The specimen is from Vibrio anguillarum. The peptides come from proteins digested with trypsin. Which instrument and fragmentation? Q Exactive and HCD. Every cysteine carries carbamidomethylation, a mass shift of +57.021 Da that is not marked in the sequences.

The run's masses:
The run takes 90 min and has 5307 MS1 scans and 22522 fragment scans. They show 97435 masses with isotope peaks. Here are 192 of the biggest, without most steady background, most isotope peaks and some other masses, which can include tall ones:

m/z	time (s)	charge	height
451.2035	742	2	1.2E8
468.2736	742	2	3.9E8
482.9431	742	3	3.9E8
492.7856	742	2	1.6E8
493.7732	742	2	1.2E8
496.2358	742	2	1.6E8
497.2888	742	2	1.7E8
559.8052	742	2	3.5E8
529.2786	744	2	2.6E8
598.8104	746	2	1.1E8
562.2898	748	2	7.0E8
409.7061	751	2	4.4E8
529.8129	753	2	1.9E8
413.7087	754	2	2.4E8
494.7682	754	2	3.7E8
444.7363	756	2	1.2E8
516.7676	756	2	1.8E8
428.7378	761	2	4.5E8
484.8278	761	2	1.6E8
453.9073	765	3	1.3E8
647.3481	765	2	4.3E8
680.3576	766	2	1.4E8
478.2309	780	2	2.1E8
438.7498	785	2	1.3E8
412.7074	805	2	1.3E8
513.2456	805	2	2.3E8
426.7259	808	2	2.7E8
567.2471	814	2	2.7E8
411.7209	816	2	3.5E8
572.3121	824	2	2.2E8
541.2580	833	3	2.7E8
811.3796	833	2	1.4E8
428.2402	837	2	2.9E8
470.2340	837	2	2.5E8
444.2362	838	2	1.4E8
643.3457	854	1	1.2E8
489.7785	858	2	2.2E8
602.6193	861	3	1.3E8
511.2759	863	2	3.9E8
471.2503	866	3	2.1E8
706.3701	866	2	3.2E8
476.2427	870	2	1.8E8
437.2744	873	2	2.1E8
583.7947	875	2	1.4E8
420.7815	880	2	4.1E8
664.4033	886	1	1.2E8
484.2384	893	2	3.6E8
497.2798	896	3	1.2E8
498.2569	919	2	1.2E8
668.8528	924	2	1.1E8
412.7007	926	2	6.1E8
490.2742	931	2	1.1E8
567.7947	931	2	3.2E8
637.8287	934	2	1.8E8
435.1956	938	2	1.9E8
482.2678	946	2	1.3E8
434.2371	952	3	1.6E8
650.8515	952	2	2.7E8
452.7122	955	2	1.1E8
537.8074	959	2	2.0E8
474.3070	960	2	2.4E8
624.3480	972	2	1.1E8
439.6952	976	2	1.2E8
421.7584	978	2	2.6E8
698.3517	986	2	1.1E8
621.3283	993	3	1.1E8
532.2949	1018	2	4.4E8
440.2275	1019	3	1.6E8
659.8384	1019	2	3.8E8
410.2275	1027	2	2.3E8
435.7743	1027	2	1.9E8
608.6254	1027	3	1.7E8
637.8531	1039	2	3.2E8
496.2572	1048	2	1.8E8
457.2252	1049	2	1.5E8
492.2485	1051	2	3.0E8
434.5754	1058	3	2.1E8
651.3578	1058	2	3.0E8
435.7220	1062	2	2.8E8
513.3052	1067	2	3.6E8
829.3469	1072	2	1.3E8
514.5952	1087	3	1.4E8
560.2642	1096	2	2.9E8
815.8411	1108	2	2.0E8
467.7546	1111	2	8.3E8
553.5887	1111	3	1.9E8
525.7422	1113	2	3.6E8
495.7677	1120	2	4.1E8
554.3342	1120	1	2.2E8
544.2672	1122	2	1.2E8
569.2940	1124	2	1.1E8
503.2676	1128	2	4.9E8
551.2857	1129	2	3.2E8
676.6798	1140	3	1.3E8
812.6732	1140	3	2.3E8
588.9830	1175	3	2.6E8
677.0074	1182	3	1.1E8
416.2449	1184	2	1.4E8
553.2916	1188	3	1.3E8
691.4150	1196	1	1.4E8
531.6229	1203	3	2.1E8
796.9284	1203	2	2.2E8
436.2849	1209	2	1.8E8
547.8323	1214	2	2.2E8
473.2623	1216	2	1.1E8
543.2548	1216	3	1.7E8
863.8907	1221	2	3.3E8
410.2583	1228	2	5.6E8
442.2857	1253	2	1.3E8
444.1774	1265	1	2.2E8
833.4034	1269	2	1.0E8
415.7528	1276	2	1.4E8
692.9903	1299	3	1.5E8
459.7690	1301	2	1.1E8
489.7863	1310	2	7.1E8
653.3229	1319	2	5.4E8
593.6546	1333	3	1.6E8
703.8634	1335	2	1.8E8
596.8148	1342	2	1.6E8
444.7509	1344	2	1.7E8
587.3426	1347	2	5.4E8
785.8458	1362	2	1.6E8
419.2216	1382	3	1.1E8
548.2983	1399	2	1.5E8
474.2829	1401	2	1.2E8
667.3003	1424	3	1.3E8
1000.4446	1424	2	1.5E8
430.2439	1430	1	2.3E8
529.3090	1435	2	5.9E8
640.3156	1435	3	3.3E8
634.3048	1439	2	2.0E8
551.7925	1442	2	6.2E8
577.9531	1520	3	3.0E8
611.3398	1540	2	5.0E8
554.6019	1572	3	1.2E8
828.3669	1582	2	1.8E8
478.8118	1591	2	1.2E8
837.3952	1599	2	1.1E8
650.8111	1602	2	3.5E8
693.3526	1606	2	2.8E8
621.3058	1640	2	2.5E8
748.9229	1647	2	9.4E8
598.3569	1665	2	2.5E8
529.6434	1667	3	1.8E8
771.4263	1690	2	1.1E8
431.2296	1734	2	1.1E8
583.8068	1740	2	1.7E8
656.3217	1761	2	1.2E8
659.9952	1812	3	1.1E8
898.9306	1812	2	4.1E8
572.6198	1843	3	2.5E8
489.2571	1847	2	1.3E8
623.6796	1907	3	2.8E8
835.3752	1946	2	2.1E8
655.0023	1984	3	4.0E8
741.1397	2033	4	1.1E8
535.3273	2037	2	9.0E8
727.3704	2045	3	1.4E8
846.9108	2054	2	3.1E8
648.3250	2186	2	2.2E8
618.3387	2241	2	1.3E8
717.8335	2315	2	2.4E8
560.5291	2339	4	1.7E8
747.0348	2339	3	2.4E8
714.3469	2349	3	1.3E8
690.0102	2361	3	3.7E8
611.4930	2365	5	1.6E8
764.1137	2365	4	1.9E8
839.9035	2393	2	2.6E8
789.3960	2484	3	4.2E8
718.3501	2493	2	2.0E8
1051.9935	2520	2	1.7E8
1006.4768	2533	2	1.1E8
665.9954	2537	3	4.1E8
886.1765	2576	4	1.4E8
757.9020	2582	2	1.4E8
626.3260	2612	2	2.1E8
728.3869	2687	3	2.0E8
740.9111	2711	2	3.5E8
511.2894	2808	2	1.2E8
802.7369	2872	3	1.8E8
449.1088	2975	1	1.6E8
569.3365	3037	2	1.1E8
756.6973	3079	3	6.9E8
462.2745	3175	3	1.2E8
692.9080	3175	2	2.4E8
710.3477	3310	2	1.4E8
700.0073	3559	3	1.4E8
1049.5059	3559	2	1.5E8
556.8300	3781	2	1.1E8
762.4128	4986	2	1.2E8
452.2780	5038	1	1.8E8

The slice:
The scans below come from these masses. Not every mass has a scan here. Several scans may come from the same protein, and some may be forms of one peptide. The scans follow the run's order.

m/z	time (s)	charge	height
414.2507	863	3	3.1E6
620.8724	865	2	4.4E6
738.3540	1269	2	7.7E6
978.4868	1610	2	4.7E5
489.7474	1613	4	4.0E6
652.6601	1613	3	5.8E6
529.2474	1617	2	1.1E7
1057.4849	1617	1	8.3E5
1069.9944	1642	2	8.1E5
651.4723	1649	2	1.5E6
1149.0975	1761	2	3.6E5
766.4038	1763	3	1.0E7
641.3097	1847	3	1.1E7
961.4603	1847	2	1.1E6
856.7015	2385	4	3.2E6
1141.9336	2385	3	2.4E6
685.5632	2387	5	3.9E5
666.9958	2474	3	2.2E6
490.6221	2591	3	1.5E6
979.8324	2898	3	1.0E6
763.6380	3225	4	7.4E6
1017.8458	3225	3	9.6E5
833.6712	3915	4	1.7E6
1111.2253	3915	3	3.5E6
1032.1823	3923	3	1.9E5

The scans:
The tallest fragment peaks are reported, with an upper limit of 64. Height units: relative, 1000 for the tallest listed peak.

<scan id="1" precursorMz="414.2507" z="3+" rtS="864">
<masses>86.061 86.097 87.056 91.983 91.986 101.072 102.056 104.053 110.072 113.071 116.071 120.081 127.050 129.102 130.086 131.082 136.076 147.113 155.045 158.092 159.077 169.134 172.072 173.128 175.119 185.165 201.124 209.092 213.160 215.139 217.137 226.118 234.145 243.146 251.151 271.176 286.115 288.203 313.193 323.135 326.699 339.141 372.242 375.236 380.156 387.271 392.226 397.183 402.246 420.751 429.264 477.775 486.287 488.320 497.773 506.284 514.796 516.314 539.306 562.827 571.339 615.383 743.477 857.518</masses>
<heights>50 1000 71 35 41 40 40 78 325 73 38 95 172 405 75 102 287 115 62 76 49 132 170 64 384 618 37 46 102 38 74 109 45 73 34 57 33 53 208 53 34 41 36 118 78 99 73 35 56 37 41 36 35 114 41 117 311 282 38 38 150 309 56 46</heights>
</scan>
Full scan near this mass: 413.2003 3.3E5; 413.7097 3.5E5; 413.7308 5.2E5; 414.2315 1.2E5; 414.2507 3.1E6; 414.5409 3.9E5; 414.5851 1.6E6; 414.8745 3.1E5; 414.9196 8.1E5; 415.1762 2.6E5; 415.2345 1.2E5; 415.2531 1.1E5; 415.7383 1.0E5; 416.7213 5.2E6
Ion assignments:
L/I immonium: 86.097
N immonium: 87.056
E immonium: 102.056
y1-NH3: 158.092
internal GN: 172.072
y1: 175.119
a2: 185.165
b2: 213.160
internal NK: 243.146
y2-NH3: 271.176
internal GNN: 286.115
y2: 288.203
y6^2: 372.242
y3: 387.271
y7-NH3^2: 420.751
y7^2: 429.264
y8-NH3^2: 477.775
y8^2: 486.287
y9-NH3^2: 506.284
y9^2: 514.796
y4: 516.314
y10-NH3^2: 562.827
y10^2: 571.339
y5: 615.383
y6: 743.477
y7: 857.518
Possible identities:
1. VLGNNKVEVIR, 0.99
Source protein: Glutathione reductase (ERJ77_13945, A0AAW4BF04)

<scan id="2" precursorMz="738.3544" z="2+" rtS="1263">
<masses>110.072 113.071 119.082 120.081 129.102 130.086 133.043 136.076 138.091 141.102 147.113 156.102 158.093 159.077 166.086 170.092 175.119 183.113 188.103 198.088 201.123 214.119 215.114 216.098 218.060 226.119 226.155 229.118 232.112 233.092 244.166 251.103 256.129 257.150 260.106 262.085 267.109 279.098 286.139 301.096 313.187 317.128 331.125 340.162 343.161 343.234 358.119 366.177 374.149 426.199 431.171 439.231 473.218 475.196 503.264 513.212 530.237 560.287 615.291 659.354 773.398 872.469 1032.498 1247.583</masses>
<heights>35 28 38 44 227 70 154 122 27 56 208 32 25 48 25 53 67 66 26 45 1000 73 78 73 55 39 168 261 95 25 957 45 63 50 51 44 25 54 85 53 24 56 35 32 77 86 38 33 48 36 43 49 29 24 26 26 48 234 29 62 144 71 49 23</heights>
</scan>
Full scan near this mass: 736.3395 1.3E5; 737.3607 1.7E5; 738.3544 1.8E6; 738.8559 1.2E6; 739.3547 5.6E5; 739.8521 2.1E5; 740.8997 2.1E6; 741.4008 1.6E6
Ion assignments:
y1-H2O: 129.102
y1-NH3: 130.086
C(cam) immonium: 133.043
y1: 147.113
internal GT: 159.077
internal GGT-H2O: 198.088
a2: 201.123
internal VN: 214.119
internal GGT: 216.098
internal GC: 218.060
y2-H2O: 226.155
b2: 229.118
internal CV-CO: 232.112
y2: 244.166
internal CV: 260.106
internal TC: 262.085
b3: 286.139
internal VNV: 313.187
internal VGC: 317.128
b4: 343.161
y3: 343.234
internal CVN: 374.149
b5-H2O: 426.199
internal NVGC: 431.171
internal CVNV: 473.218
internal TCVN: 475.196
y4: 503.264
y5: 560.287
y12-H2O^2: 615.291
y6: 659.354
y7: 773.398
y8: 872.469
y9: 1032.498
y12: 1247.583
Possible identities:
1. DLGGTCVNVGCVPK, 0.99
Source protein: Glutathione reductase (ERJ77_13945, A0AAW4BF04)

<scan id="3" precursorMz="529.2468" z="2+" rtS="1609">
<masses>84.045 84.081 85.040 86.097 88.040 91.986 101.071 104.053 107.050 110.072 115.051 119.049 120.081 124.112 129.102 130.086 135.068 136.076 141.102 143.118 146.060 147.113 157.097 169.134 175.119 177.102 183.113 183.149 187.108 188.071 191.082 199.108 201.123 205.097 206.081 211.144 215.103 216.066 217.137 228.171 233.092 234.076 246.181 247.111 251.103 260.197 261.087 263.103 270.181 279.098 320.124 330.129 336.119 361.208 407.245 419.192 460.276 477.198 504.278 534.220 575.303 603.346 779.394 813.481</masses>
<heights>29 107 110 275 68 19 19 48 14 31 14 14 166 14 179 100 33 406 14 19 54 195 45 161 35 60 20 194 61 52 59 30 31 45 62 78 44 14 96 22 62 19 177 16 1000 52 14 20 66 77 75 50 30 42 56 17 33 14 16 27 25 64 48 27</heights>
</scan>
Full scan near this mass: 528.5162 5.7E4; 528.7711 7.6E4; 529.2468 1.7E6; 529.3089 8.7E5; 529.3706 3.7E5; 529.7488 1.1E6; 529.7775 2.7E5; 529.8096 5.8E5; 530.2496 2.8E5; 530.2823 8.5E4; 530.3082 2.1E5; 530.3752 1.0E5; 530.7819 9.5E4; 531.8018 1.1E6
Ion assignments:
K-NH3 immonium: 84.081
a1: 88.040
F immonium: 120.081
y1-H2O: 129.102
y1-NH3: 130.086
Y immonium: 136.076
y1: 147.113
internal GF-CO: 177.102
internal DV-CO: 187.108
internal GF: 205.097
internal DV: 215.103
y2-H2O: 228.171
y2: 246.181
a2: 251.103
b2-H2O: 261.087
internal FD: 263.103
b2: 279.098
internal GFD: 320.124
internal DVD: 330.129
b3: 336.119
y3: 361.208
internal GFDV: 419.192
y4: 460.276
internal FDVD: 477.198
y5: 575.303
y7: 779.394
Possible identities:
1. DYGFDVDVK, 0.99
Source protein: Glutathione reductase (ERJ77_13945, A0AAW4BF04)

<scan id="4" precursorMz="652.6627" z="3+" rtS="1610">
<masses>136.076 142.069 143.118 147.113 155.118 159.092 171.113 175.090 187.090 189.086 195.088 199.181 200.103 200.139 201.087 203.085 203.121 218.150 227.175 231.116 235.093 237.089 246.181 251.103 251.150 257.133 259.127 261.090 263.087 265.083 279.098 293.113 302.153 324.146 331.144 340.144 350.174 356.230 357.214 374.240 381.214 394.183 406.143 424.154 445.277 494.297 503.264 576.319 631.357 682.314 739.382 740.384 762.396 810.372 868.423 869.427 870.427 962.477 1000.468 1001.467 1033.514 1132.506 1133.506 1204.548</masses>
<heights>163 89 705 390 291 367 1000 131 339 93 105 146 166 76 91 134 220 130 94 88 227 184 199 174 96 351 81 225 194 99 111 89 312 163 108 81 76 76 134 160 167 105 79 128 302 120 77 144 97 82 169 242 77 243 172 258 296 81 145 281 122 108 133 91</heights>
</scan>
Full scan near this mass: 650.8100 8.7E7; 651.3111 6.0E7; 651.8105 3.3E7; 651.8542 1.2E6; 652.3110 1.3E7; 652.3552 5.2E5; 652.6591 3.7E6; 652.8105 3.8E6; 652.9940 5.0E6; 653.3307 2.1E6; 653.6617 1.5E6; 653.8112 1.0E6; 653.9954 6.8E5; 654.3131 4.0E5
Ion assignments:
Y immonium: 136.076
y1: 147.113
W immonium: 159.092
y2-H2O: 200.139
a2: 203.121
y2: 218.150
b2: 231.116
internal AMH: 340.144
y3: 381.214
internal HGAQ: 394.183
y4: 494.297
y5: 631.357
b6: 682.314
y6: 762.396
b7: 810.372
y8: 962.477
y9: 1033.514
Possible identities:
1. VMWHGAQIAEAMHLYAK, 0.99
Source protein: Glutathione reductase (ERJ77_13945, A0AAW4BF04)

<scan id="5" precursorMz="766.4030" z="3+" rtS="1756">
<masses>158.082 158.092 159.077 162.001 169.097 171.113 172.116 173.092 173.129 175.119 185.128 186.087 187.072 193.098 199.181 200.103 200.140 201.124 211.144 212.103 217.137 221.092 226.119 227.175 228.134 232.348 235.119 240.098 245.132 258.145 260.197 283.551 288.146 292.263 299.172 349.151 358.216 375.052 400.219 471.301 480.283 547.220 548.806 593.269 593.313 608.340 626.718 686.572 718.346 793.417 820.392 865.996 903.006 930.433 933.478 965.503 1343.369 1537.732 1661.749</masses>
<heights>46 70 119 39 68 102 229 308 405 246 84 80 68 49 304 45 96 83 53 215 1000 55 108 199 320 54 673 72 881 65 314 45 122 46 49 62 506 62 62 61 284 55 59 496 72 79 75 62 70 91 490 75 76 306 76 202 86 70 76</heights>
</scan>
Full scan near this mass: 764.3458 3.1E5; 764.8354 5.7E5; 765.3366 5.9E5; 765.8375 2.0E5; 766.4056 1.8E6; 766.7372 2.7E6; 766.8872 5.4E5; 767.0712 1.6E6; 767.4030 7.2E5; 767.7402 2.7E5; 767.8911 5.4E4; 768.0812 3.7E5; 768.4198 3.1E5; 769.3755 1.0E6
Ion assignments:
internal GVA: 228.134
b2: 235.119
internal TGV: 258.145
y2: 260.197
b3-H2O: 288.146
internal AIN: 299.172
internal QGY: 349.151
y4: 480.283
b6: 593.269
y5: 608.340
y7: 793.417
b8: 820.392
b9: 933.478
y9: 965.503
Possible identities:
1. HPATDAINLAATGVATNAQGYIK, 0.90
Source protein: Glutathione reductase (ERJ77_13945, A0AAW4BF04)

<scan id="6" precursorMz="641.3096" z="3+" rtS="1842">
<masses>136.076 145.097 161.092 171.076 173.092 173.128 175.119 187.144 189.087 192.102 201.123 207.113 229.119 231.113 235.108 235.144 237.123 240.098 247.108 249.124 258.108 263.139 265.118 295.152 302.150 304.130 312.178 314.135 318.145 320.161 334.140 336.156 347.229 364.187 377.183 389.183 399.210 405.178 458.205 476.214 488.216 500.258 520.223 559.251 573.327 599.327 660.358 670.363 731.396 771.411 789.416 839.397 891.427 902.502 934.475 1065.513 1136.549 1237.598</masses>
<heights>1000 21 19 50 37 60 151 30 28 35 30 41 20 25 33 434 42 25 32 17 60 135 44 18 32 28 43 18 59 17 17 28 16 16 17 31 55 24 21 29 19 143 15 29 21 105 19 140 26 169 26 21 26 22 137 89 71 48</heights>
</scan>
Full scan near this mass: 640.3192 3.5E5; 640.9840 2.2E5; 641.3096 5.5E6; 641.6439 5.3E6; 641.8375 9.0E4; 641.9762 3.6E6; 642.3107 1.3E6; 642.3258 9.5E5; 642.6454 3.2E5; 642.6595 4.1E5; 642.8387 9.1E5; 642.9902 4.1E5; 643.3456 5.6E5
Ion assignments:
Y immonium: 136.076
internal TA-CO: 145.097
internal TS-CO: 161.092
internal TS-H2O: 171.076
internal TA: 173.092
internal VT-CO: 173.128
y1: 175.119
internal TS: 189.087
internal VT: 201.123
internal SF-CO: 207.113
internal FT-H2O: 231.113
internal SF: 235.108
a2: 235.144
internal YT-CO: 237.123
internal YT-H2O: 247.108
internal FT: 249.124
b2: 263.139
internal YT: 265.118
y2-NH3: 295.152
internal FTA-H2O: 302.150
internal TAM: 304.130
y2: 312.178
internal SFT-H2O: 318.145
internal FTA: 320.161
internal SFT: 336.156
b3: 364.187
y3: 399.210
y4: 500.258
y5: 599.327
y6: 670.363
y7: 771.411
b8-H2O: 839.397
y8: 934.475
y9: 1065.513
y10: 1136.549
y11: 1237.598
Possible identities:
1. VYTSSFTAMYTAVTSHR, 0.99
Source protein: Glutathione reductase (ERJ77_13945, A0AAW4BF04)

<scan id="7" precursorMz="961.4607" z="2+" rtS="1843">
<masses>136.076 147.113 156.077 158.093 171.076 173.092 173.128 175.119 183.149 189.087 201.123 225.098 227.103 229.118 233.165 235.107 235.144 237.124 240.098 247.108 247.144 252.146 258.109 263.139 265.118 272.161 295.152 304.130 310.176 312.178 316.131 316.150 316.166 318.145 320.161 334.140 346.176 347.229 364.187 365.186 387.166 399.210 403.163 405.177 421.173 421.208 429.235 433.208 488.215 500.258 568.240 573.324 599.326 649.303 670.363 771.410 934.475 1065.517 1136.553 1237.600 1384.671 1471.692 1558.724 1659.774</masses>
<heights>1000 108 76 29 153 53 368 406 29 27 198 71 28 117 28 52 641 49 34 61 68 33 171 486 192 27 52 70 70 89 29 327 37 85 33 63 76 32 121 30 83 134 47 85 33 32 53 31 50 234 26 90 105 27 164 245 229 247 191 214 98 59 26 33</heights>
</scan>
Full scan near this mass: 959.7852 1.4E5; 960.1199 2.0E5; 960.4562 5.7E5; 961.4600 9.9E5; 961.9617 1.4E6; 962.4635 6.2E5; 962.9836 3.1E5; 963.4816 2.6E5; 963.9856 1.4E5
Same neutral mass as scan 6, in a different charge state and at about the same time. The peaks in common include that scan's y4, y5, y6, y7, y8, y9, y10 and y11.
Ion assignments:
Y immonium: 136.076
y1-NH3: 158.093
internal TS-H2O: 171.076
internal TA: 173.092
internal VT-CO: 173.128
y1: 175.119
internal TS: 189.087
internal VT: 201.123
internal SH: 225.098
internal SF: 235.107
a2: 235.144
internal YT-CO: 237.124
internal YT-H2O: 247.108
b2: 263.139
internal YT: 265.118
internal TAV: 272.161
y2-NH3: 295.152
internal TAM: 304.130
y2: 312.178
internal FTA: 320.161
b3-H2O: 346.176
b3: 364.187
y3: 399.210
b4-H2O: 433.208
y4: 500.258
y5: 599.326
y6: 670.363
y7: 771.410
y8: 934.475
y9: 1065.517
y10: 1136.553
y11: 1237.600
y12: 1384.671
y13: 1471.692
y14: 1558.724
y15: 1659.774
Possible identities:
1. VYTSSFTAMYTAVTSHR, 0.99
Source protein: Glutathione reductase (ERJ77_13945, A0AAW4BF04)

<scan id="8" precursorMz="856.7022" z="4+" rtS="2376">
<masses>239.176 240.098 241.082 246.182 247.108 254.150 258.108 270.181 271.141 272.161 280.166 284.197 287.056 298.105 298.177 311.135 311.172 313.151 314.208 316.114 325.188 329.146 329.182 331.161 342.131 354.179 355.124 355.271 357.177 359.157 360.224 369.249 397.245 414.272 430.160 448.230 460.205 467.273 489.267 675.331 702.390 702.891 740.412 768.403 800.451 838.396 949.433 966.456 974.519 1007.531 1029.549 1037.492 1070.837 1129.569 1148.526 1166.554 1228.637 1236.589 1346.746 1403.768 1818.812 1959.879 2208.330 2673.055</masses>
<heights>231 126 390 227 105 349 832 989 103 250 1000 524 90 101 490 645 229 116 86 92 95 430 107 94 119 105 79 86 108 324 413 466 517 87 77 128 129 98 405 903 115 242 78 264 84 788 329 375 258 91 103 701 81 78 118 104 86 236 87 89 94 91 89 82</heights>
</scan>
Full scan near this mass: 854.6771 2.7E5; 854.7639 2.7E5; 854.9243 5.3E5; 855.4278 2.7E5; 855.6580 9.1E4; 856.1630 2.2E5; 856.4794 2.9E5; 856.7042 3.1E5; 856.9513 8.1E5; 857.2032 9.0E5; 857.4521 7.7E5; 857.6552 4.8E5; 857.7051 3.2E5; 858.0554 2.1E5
Ion assignments:
y2: 246.182
internal IGT-H2O: 254.150
internal AQA: 271.141
internal IGT: 272.161
internal VPT-H2O: 280.166
internal IGL: 284.197
internal GEE-H2O: 298.105
internal VPT: 298.177
internal QEA-H2O: 311.135
internal TTQ-H2O: 313.151
internal GEE: 316.114
internal QEA: 329.146
internal GTIG: 329.182
internal TTQ: 331.161
internal TQE: 359.157
y3: 360.224
internal VPTV: 397.245
internal GEEN: 430.160
internal TTQE: 460.205
y4: 489.267
y6: 675.331
y7: 838.396
y8-NH3: 949.433
y8: 966.456
y9: 1037.492
y10-NH3: 1148.526
y11: 1236.589
Possible identities:
1. LVPTVVFSHPPIGTIGLTTQEAQAQYGEENVK, 0.90
Source protein: Glutathione reductase (ERJ77_13945, A0AAW4BF04)

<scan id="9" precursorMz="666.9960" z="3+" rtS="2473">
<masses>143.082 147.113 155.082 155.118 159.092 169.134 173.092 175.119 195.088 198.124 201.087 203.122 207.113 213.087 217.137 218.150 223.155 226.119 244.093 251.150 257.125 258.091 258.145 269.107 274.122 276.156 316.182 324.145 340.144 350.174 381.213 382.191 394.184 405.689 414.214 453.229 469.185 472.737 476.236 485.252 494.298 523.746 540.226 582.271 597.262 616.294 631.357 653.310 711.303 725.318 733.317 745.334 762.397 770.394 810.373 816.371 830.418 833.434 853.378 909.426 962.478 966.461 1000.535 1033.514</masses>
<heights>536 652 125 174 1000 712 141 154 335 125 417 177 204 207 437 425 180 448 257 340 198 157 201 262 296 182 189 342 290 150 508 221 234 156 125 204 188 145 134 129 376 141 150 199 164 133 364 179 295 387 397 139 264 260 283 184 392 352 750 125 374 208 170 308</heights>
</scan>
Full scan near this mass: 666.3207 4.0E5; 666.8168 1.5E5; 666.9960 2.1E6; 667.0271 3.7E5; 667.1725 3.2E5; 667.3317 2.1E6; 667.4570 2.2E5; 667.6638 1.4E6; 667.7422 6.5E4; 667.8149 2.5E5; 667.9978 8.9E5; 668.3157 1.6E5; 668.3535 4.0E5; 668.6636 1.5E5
Relative to scan 4, the neutral mass is about 43.00 Da heavier. The peaks in common include scan 4's y1, y2, y3, y4, y5, y6, y8 and y9. Moved by the same mass: scan 4's b2 to 274.122, b6 to 725.318, b7 to 853.378.
Ion assignments:
b1: 143.082
y1: 147.113
W immonium: 159.092
internal AE-CO: 173.092
internal HG: 195.088
internal AE: 201.087
y2: 218.150
internal HL-CO: 223.155
internal HL: 251.150
internal GAQ: 257.125
internal MH: 269.107
b2: 274.122
y5^2: 316.182
internal WH: 324.145
internal AMH: 340.144
y3: 381.213
internal MHL: 382.191
internal HGAQ: 394.184
internal HLY: 414.214
internal AMHL: 453.229
internal EAMH: 469.185
y8-H2O^2: 472.737
internal HLYA: 485.252
y4: 494.298
b4: 597.262
y5: 631.357
b6: 725.318
y6: 762.397
y14^2: 770.394
y7: 833.434
b7: 853.378
y8: 962.478
b8: 966.461
y9: 1033.514
Possible identities:
1. (carb)-VMWHGAQIAEAMHLYAK, 0.90
Source protein: Glutathione reductase (ERJ77_13945, A0AAW4BF04)

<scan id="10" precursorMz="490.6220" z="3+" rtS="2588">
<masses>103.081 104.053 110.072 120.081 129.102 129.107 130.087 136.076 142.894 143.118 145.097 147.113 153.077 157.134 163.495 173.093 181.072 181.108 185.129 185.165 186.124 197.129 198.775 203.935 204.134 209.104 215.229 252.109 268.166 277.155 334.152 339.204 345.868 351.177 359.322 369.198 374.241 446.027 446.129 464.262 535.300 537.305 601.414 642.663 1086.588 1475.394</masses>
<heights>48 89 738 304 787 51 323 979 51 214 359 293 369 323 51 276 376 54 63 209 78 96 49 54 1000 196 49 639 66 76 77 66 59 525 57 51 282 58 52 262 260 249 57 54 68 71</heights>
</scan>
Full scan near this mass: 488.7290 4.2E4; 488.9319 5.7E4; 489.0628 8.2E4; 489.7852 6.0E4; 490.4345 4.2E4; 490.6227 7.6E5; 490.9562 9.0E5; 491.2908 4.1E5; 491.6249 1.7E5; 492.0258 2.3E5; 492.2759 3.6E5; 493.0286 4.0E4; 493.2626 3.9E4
Ion assignments: no assignments
Possible identities: no confident match

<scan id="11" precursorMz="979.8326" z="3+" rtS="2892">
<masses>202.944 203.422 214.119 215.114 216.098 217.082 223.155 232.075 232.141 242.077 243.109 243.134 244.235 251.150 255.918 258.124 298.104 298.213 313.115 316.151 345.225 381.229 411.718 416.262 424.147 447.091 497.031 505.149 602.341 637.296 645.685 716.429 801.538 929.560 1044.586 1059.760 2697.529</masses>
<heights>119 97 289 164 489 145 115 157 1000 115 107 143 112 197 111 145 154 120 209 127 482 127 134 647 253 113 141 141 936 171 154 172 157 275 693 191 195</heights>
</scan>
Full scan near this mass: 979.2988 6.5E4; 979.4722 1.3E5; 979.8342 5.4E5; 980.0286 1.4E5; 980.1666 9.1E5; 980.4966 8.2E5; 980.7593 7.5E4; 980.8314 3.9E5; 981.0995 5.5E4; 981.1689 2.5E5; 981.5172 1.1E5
Ion assignments:
internal NV: 214.119
y2-NH3: 215.114
internal QS: 216.098
internal DT: 217.082
internal LH-CO: 223.155
y2: 232.141
internal QN: 243.109
internal LE: 243.134
internal LH: 251.150
internal WA: 258.124
b3-H2O: 298.104
internal VDT: 316.151
y3: 345.225
y4: 416.262
y5: 602.341
y8: 929.560
y9: 1044.586
Possible identities:
1. EADGSLTLHLENGQSQNVDTLIWAIGR, 0.60
2. something unlisted, 0.40
Source protein: Glutathione reductase (ERJ77_13945, A0AAW4BF04), if the peptide is right

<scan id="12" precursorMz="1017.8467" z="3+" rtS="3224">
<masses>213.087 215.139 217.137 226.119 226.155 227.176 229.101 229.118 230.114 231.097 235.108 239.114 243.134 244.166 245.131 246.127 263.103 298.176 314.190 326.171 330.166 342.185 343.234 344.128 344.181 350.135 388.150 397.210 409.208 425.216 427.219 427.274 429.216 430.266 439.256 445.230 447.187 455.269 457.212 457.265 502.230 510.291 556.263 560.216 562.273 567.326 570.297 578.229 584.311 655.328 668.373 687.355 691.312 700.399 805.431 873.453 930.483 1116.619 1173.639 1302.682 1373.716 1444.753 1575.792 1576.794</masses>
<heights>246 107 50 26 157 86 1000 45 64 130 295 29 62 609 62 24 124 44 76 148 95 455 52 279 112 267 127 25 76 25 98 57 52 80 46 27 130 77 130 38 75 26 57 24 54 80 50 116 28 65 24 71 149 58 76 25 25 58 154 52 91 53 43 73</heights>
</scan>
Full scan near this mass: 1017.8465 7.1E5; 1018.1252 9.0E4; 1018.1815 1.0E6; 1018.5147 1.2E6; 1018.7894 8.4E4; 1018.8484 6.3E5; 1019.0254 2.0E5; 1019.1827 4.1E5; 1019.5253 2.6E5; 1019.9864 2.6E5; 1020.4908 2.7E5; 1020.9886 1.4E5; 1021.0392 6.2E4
Ion assignments:
y2-H2O: 226.155
b2: 235.108
y2: 244.166
internal IET-H2O: 326.171
internal TEV: 330.166
internal PMI: 342.185
y3: 343.234
internal DPM: 344.128
internal IET: 344.181
b3: 350.135
internal THSV: 425.216
y4: 430.266
internal ETLT: 445.230
b4: 447.187
internal PMII: 455.269
internal DPMI: 457.212
internal IIET: 457.265
b5-H2O: 560.216
y5: 567.326
b5: 578.229
internal PMIIE: 584.311
y6: 668.373
internal PTLHTH: 687.355
b6: 691.312
y7: 805.431
y10: 1116.619
y11: 1173.639
y12: 1302.682
y13: 1373.716
y14: 1444.753
y15: 1575.792
y15 isotope: 1576.794
Possible identities:
1. SFDPMIIETLTEVMAAEGPTLHTHSVPK, 0.99
Source protein: Glutathione reductase (ERJ77_13945, A0AAW4BF04)

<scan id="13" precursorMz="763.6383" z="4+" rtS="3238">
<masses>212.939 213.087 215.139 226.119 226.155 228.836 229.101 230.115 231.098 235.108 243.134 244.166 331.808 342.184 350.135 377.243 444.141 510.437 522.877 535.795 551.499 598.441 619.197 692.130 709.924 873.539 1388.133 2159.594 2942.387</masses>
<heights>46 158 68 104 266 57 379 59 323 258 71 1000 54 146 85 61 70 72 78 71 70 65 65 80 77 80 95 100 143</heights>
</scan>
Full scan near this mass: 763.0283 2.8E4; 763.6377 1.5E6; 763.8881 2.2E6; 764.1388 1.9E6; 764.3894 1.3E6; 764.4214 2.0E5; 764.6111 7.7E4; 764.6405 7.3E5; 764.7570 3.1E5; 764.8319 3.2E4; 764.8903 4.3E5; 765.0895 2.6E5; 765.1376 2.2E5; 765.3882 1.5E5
Same neutral mass as scan 12, at another charge and at about the same time. Recurring here: that scan's b2, b3 and y2.
Ion assignments:
y2-H2O: 226.155
b2: 235.108
y2: 244.166
internal PMI: 342.184
b3: 350.135
Possible identities:
1. SFDPMIIETLTEVMAAEGPTLHTHSVPK, 0.60
2. something unlisted, 0.40
Source protein: Glutathione reductase (ERJ77_13945, A0AAW4BF04), if the peptide is right

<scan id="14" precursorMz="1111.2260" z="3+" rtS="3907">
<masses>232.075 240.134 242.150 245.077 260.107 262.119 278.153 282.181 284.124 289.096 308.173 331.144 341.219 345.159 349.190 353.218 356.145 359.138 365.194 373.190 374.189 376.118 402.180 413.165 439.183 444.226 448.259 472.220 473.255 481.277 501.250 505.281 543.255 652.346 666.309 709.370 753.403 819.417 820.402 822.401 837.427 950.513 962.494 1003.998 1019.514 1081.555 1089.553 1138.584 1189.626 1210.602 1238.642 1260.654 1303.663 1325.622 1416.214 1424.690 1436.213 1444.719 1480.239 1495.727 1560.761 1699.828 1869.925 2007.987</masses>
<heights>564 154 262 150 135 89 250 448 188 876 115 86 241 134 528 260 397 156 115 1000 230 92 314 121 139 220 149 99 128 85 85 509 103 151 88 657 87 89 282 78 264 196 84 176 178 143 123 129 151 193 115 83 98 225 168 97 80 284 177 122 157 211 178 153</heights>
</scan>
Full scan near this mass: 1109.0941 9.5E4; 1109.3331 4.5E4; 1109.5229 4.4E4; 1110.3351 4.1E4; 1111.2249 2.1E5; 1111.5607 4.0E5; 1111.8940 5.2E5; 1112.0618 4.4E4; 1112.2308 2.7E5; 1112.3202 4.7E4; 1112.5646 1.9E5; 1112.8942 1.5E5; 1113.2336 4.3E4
Ion assignments:
internal CA: 232.075
internal IQ: 242.150
internal DE: 245.077
internal VC: 260.107
internal GFG: 262.119
y2: 278.153
internal GPE: 284.124
internal CAG: 289.096
internal GLH: 308.173
internal VCA: 331.144
y3: 349.190
internal PEE: 356.145
internal GLHG: 365.194
b3: 373.190
internal DEM: 376.118
internal GPEE: 413.165
b4: 444.226
y4: 448.259
a5: 473.255
b5: 501.250
y5: 505.281
y6: 652.346
y7: 709.370
y8-NH3: 820.402
y8: 837.427
y9: 950.513
y19^2: 1003.998
y10: 1081.555
y22^2: 1138.584
y11: 1210.602
y24^2: 1238.642
y12: 1325.622
y27^2: 1416.214
y13: 1424.690
y28-NH3^2: 1436.213
y28^2: 1444.719
y29^2: 1480.239
y14: 1495.727
y16: 1699.828
y18: 1869.925
Possible identities:
1. LVCAGPEETVVGLHGIGFAVDEMIQGFGVAMK, 0.99
Source protein: Glutathione reductase (ERJ77_13945, A0AAW4BF04)

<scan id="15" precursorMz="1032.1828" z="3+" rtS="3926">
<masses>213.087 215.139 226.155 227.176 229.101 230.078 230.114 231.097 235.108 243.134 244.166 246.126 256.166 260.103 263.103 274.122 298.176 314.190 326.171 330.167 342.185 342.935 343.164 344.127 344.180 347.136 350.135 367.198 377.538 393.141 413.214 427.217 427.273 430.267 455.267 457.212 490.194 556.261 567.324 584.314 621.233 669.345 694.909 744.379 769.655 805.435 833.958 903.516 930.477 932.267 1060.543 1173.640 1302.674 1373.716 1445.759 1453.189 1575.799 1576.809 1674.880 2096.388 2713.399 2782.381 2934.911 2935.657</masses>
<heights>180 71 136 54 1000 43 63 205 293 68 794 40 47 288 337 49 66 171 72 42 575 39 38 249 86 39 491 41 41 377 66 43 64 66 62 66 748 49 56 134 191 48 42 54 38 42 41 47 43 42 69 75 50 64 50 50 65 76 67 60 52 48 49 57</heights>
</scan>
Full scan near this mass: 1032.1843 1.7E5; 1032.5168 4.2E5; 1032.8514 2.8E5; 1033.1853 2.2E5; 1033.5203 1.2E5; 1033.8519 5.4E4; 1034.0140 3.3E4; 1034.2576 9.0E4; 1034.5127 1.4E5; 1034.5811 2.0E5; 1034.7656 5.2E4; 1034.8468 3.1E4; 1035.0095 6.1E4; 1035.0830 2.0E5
Ion assignments:
y2-H2O: 226.155
y2: 244.166
b2-H2O: 260.103
internal MAA: 274.122
internal IET-H2O: 326.171
internal TEV: 330.167
internal PMI: 342.185
internal DPM: 344.127
internal IET: 344.180
b3: 393.141
y4: 430.267
internal PMII: 455.267
internal DPMI: 457.212
b4: 490.194
y5: 567.324
internal PMIIE: 584.314
b5: 621.233
y7: 805.435
y11: 1173.640
y12: 1302.674
y13: 1373.716
y15: 1575.799
y15 isotope: 1576.809
y16: 1674.880
Possible identities:
1. (carb)-SFDPMIIETLTEVMAAEGPTLHTHSVPK, 0.40
2. something unlisted, 0.60
Source protein: Glutathione reductase (ERJ77_13945, A0AAW4BF04), if the peptide is right

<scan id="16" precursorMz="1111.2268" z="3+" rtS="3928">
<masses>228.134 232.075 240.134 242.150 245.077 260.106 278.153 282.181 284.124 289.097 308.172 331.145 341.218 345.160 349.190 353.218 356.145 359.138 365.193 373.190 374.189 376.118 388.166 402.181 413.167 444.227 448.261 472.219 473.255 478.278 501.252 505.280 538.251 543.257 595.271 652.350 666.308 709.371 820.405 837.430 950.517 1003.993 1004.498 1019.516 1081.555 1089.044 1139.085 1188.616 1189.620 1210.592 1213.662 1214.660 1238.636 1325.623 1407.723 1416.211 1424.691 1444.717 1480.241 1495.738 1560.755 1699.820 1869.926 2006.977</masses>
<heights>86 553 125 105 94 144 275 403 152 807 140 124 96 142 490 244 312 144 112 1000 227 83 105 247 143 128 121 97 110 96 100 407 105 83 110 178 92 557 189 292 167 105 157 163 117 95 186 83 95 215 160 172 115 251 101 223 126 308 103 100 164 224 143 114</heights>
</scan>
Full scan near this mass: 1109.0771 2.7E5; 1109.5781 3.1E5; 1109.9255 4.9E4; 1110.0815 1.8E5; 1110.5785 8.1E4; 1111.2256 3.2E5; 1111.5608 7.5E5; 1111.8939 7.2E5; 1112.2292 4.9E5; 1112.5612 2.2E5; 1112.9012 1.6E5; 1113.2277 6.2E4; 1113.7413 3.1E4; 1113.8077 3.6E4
Same precursor as scan 14 and at about the same time. Shared peaks include scan 14's y14, y16, y18, y19^2, y24^2, y27^2, y28^2 and y29^2.
Ion assignments:
internal GIG: 228.134
internal CA: 232.075
internal IQ: 242.150
internal DE: 245.077
internal VC: 260.106
y2: 278.153
internal GPE: 284.124
internal CAG: 289.097
internal GLH: 308.172
internal VCA: 331.145
y3: 349.190
internal PEE: 356.145
internal GLHG: 365.193
b3: 373.190
internal DEM: 376.118
internal VCAG: 388.166
internal GPEE: 413.167
b4: 444.227
y4: 448.261
a5: 473.255
b5: 501.252
y5: 505.280
y6: 652.350
y7: 709.371
y8-NH3: 820.405
y8: 837.430
y9: 950.517
y19^2: 1003.993
y19^2 isotope: 1004.498
y10: 1081.555
y21^2: 1089.044
y11: 1210.592
y24^2: 1238.636
y12: 1325.623
y27^2: 1416.211
y13: 1424.691
y28^2: 1444.717
y29^2: 1480.241
y14: 1495.738
y16: 1699.820
y18: 1869.926
y19: 2006.977
Possible identities:
1. LVCAGPEETVVGLHGIGFAVDEMIQGFGVAMK, 0.99
Source protein: Glutathione reductase (ERJ77_13945, A0AAW4BF04)

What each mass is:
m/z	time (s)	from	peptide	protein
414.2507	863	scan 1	VLGNNKVEVIR	Glutathione reductase (A0AAW4BF04)
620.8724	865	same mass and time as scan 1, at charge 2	VLGNNKVEVIR	Glutathione reductase (A0AAW4BF04)
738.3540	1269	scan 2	DLGGTCVNVGCVPK	Glutathione reductase (A0AAW4BF04)
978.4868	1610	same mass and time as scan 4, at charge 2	VMWHGAQIAEAMHLYAK	Glutathione reductase (A0AAW4BF04)
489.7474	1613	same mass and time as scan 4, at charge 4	VMWHGAQIAEAMHLYAK	Glutathione reductase (A0AAW4BF04)
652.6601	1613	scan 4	VMWHGAQIAEAMHLYAK	Glutathione reductase (A0AAW4BF04)
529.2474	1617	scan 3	DYGFDVDVK	Glutathione reductase (A0AAW4BF04)
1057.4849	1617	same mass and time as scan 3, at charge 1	DYGFDVDVK	Glutathione reductase (A0AAW4BF04)
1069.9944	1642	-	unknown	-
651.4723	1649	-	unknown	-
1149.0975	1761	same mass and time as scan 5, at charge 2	HPATDAINLAATGVATNAQGYIK	Glutathione reductase (A0AAW4BF04)
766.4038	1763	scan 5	HPATDAINLAATGVATNAQGYIK	Glutathione reductase (A0AAW4BF04)
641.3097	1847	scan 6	VYTSSFTAMYTAVTSHR	Glutathione reductase (A0AAW4BF04)
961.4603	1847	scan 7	VYTSSFTAMYTAVTSHR	Glutathione reductase (A0AAW4BF04)
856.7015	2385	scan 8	LVPTVVFSHPPIGTIGLTTQEAQAQYGEENVK	Glutathione reductase (A0AAW4BF04)
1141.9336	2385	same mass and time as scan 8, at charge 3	LVPTVVFSHPPIGTIGLTTQEAQAQYGEENVK	Glutathione reductase (A0AAW4BF04)
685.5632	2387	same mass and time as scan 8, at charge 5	LVPTVVFSHPPIGTIGLTTQEAQAQYGEENVK	Glutathione reductase (A0AAW4BF04)
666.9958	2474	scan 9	(carb)-VMWHGAQIAEAMHLYAK	Glutathione reductase (A0AAW4BF04)
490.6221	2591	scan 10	unknown	-
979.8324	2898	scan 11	EADGSLTLHLENGQSQNVDTLIWAIGR (uncertain)	Glutathione reductase (A0AAW4BF04), if the peptide is right
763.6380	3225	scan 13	SFDPMIIETLTEVMAAEGPTLHTHSVPK (uncertain)	Glutathione reductase (A0AAW4BF04), if the peptide is right
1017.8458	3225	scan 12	SFDPMIIETLTEVMAAEGPTLHTHSVPK	Glutathione reductase (A0AAW4BF04)
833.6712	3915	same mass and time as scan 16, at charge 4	LVCAGPEETVVGLHGIGFAVDEMIQGFGVAMK	Glutathione reductase (A0AAW4BF04)
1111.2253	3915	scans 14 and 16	LVCAGPEETVVGLHGIGFAVDEMIQGFGVAMK	Glutathione reductase (A0AAW4BF04)
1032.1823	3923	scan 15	(carb)-SFDPMIIETLTEVMAAEGPTLHTHSVPK (only a guess)	Glutathione reductase (A0AAW4BF04), if the peptide is right

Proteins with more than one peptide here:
- Scans 1, 2, 3, 4, 5, 6, 7, 8, 9, 12, 14 and 16: 9 peptides of Glutathione reductase (ERJ77_13945, A0AAW4BF04). These scans cover residues 41-54, 56-81, 106-116, 209-236, 268-290, 343-391 and 398-429 of its 456 residues. Scans 11, 13 and 15 may belong here too.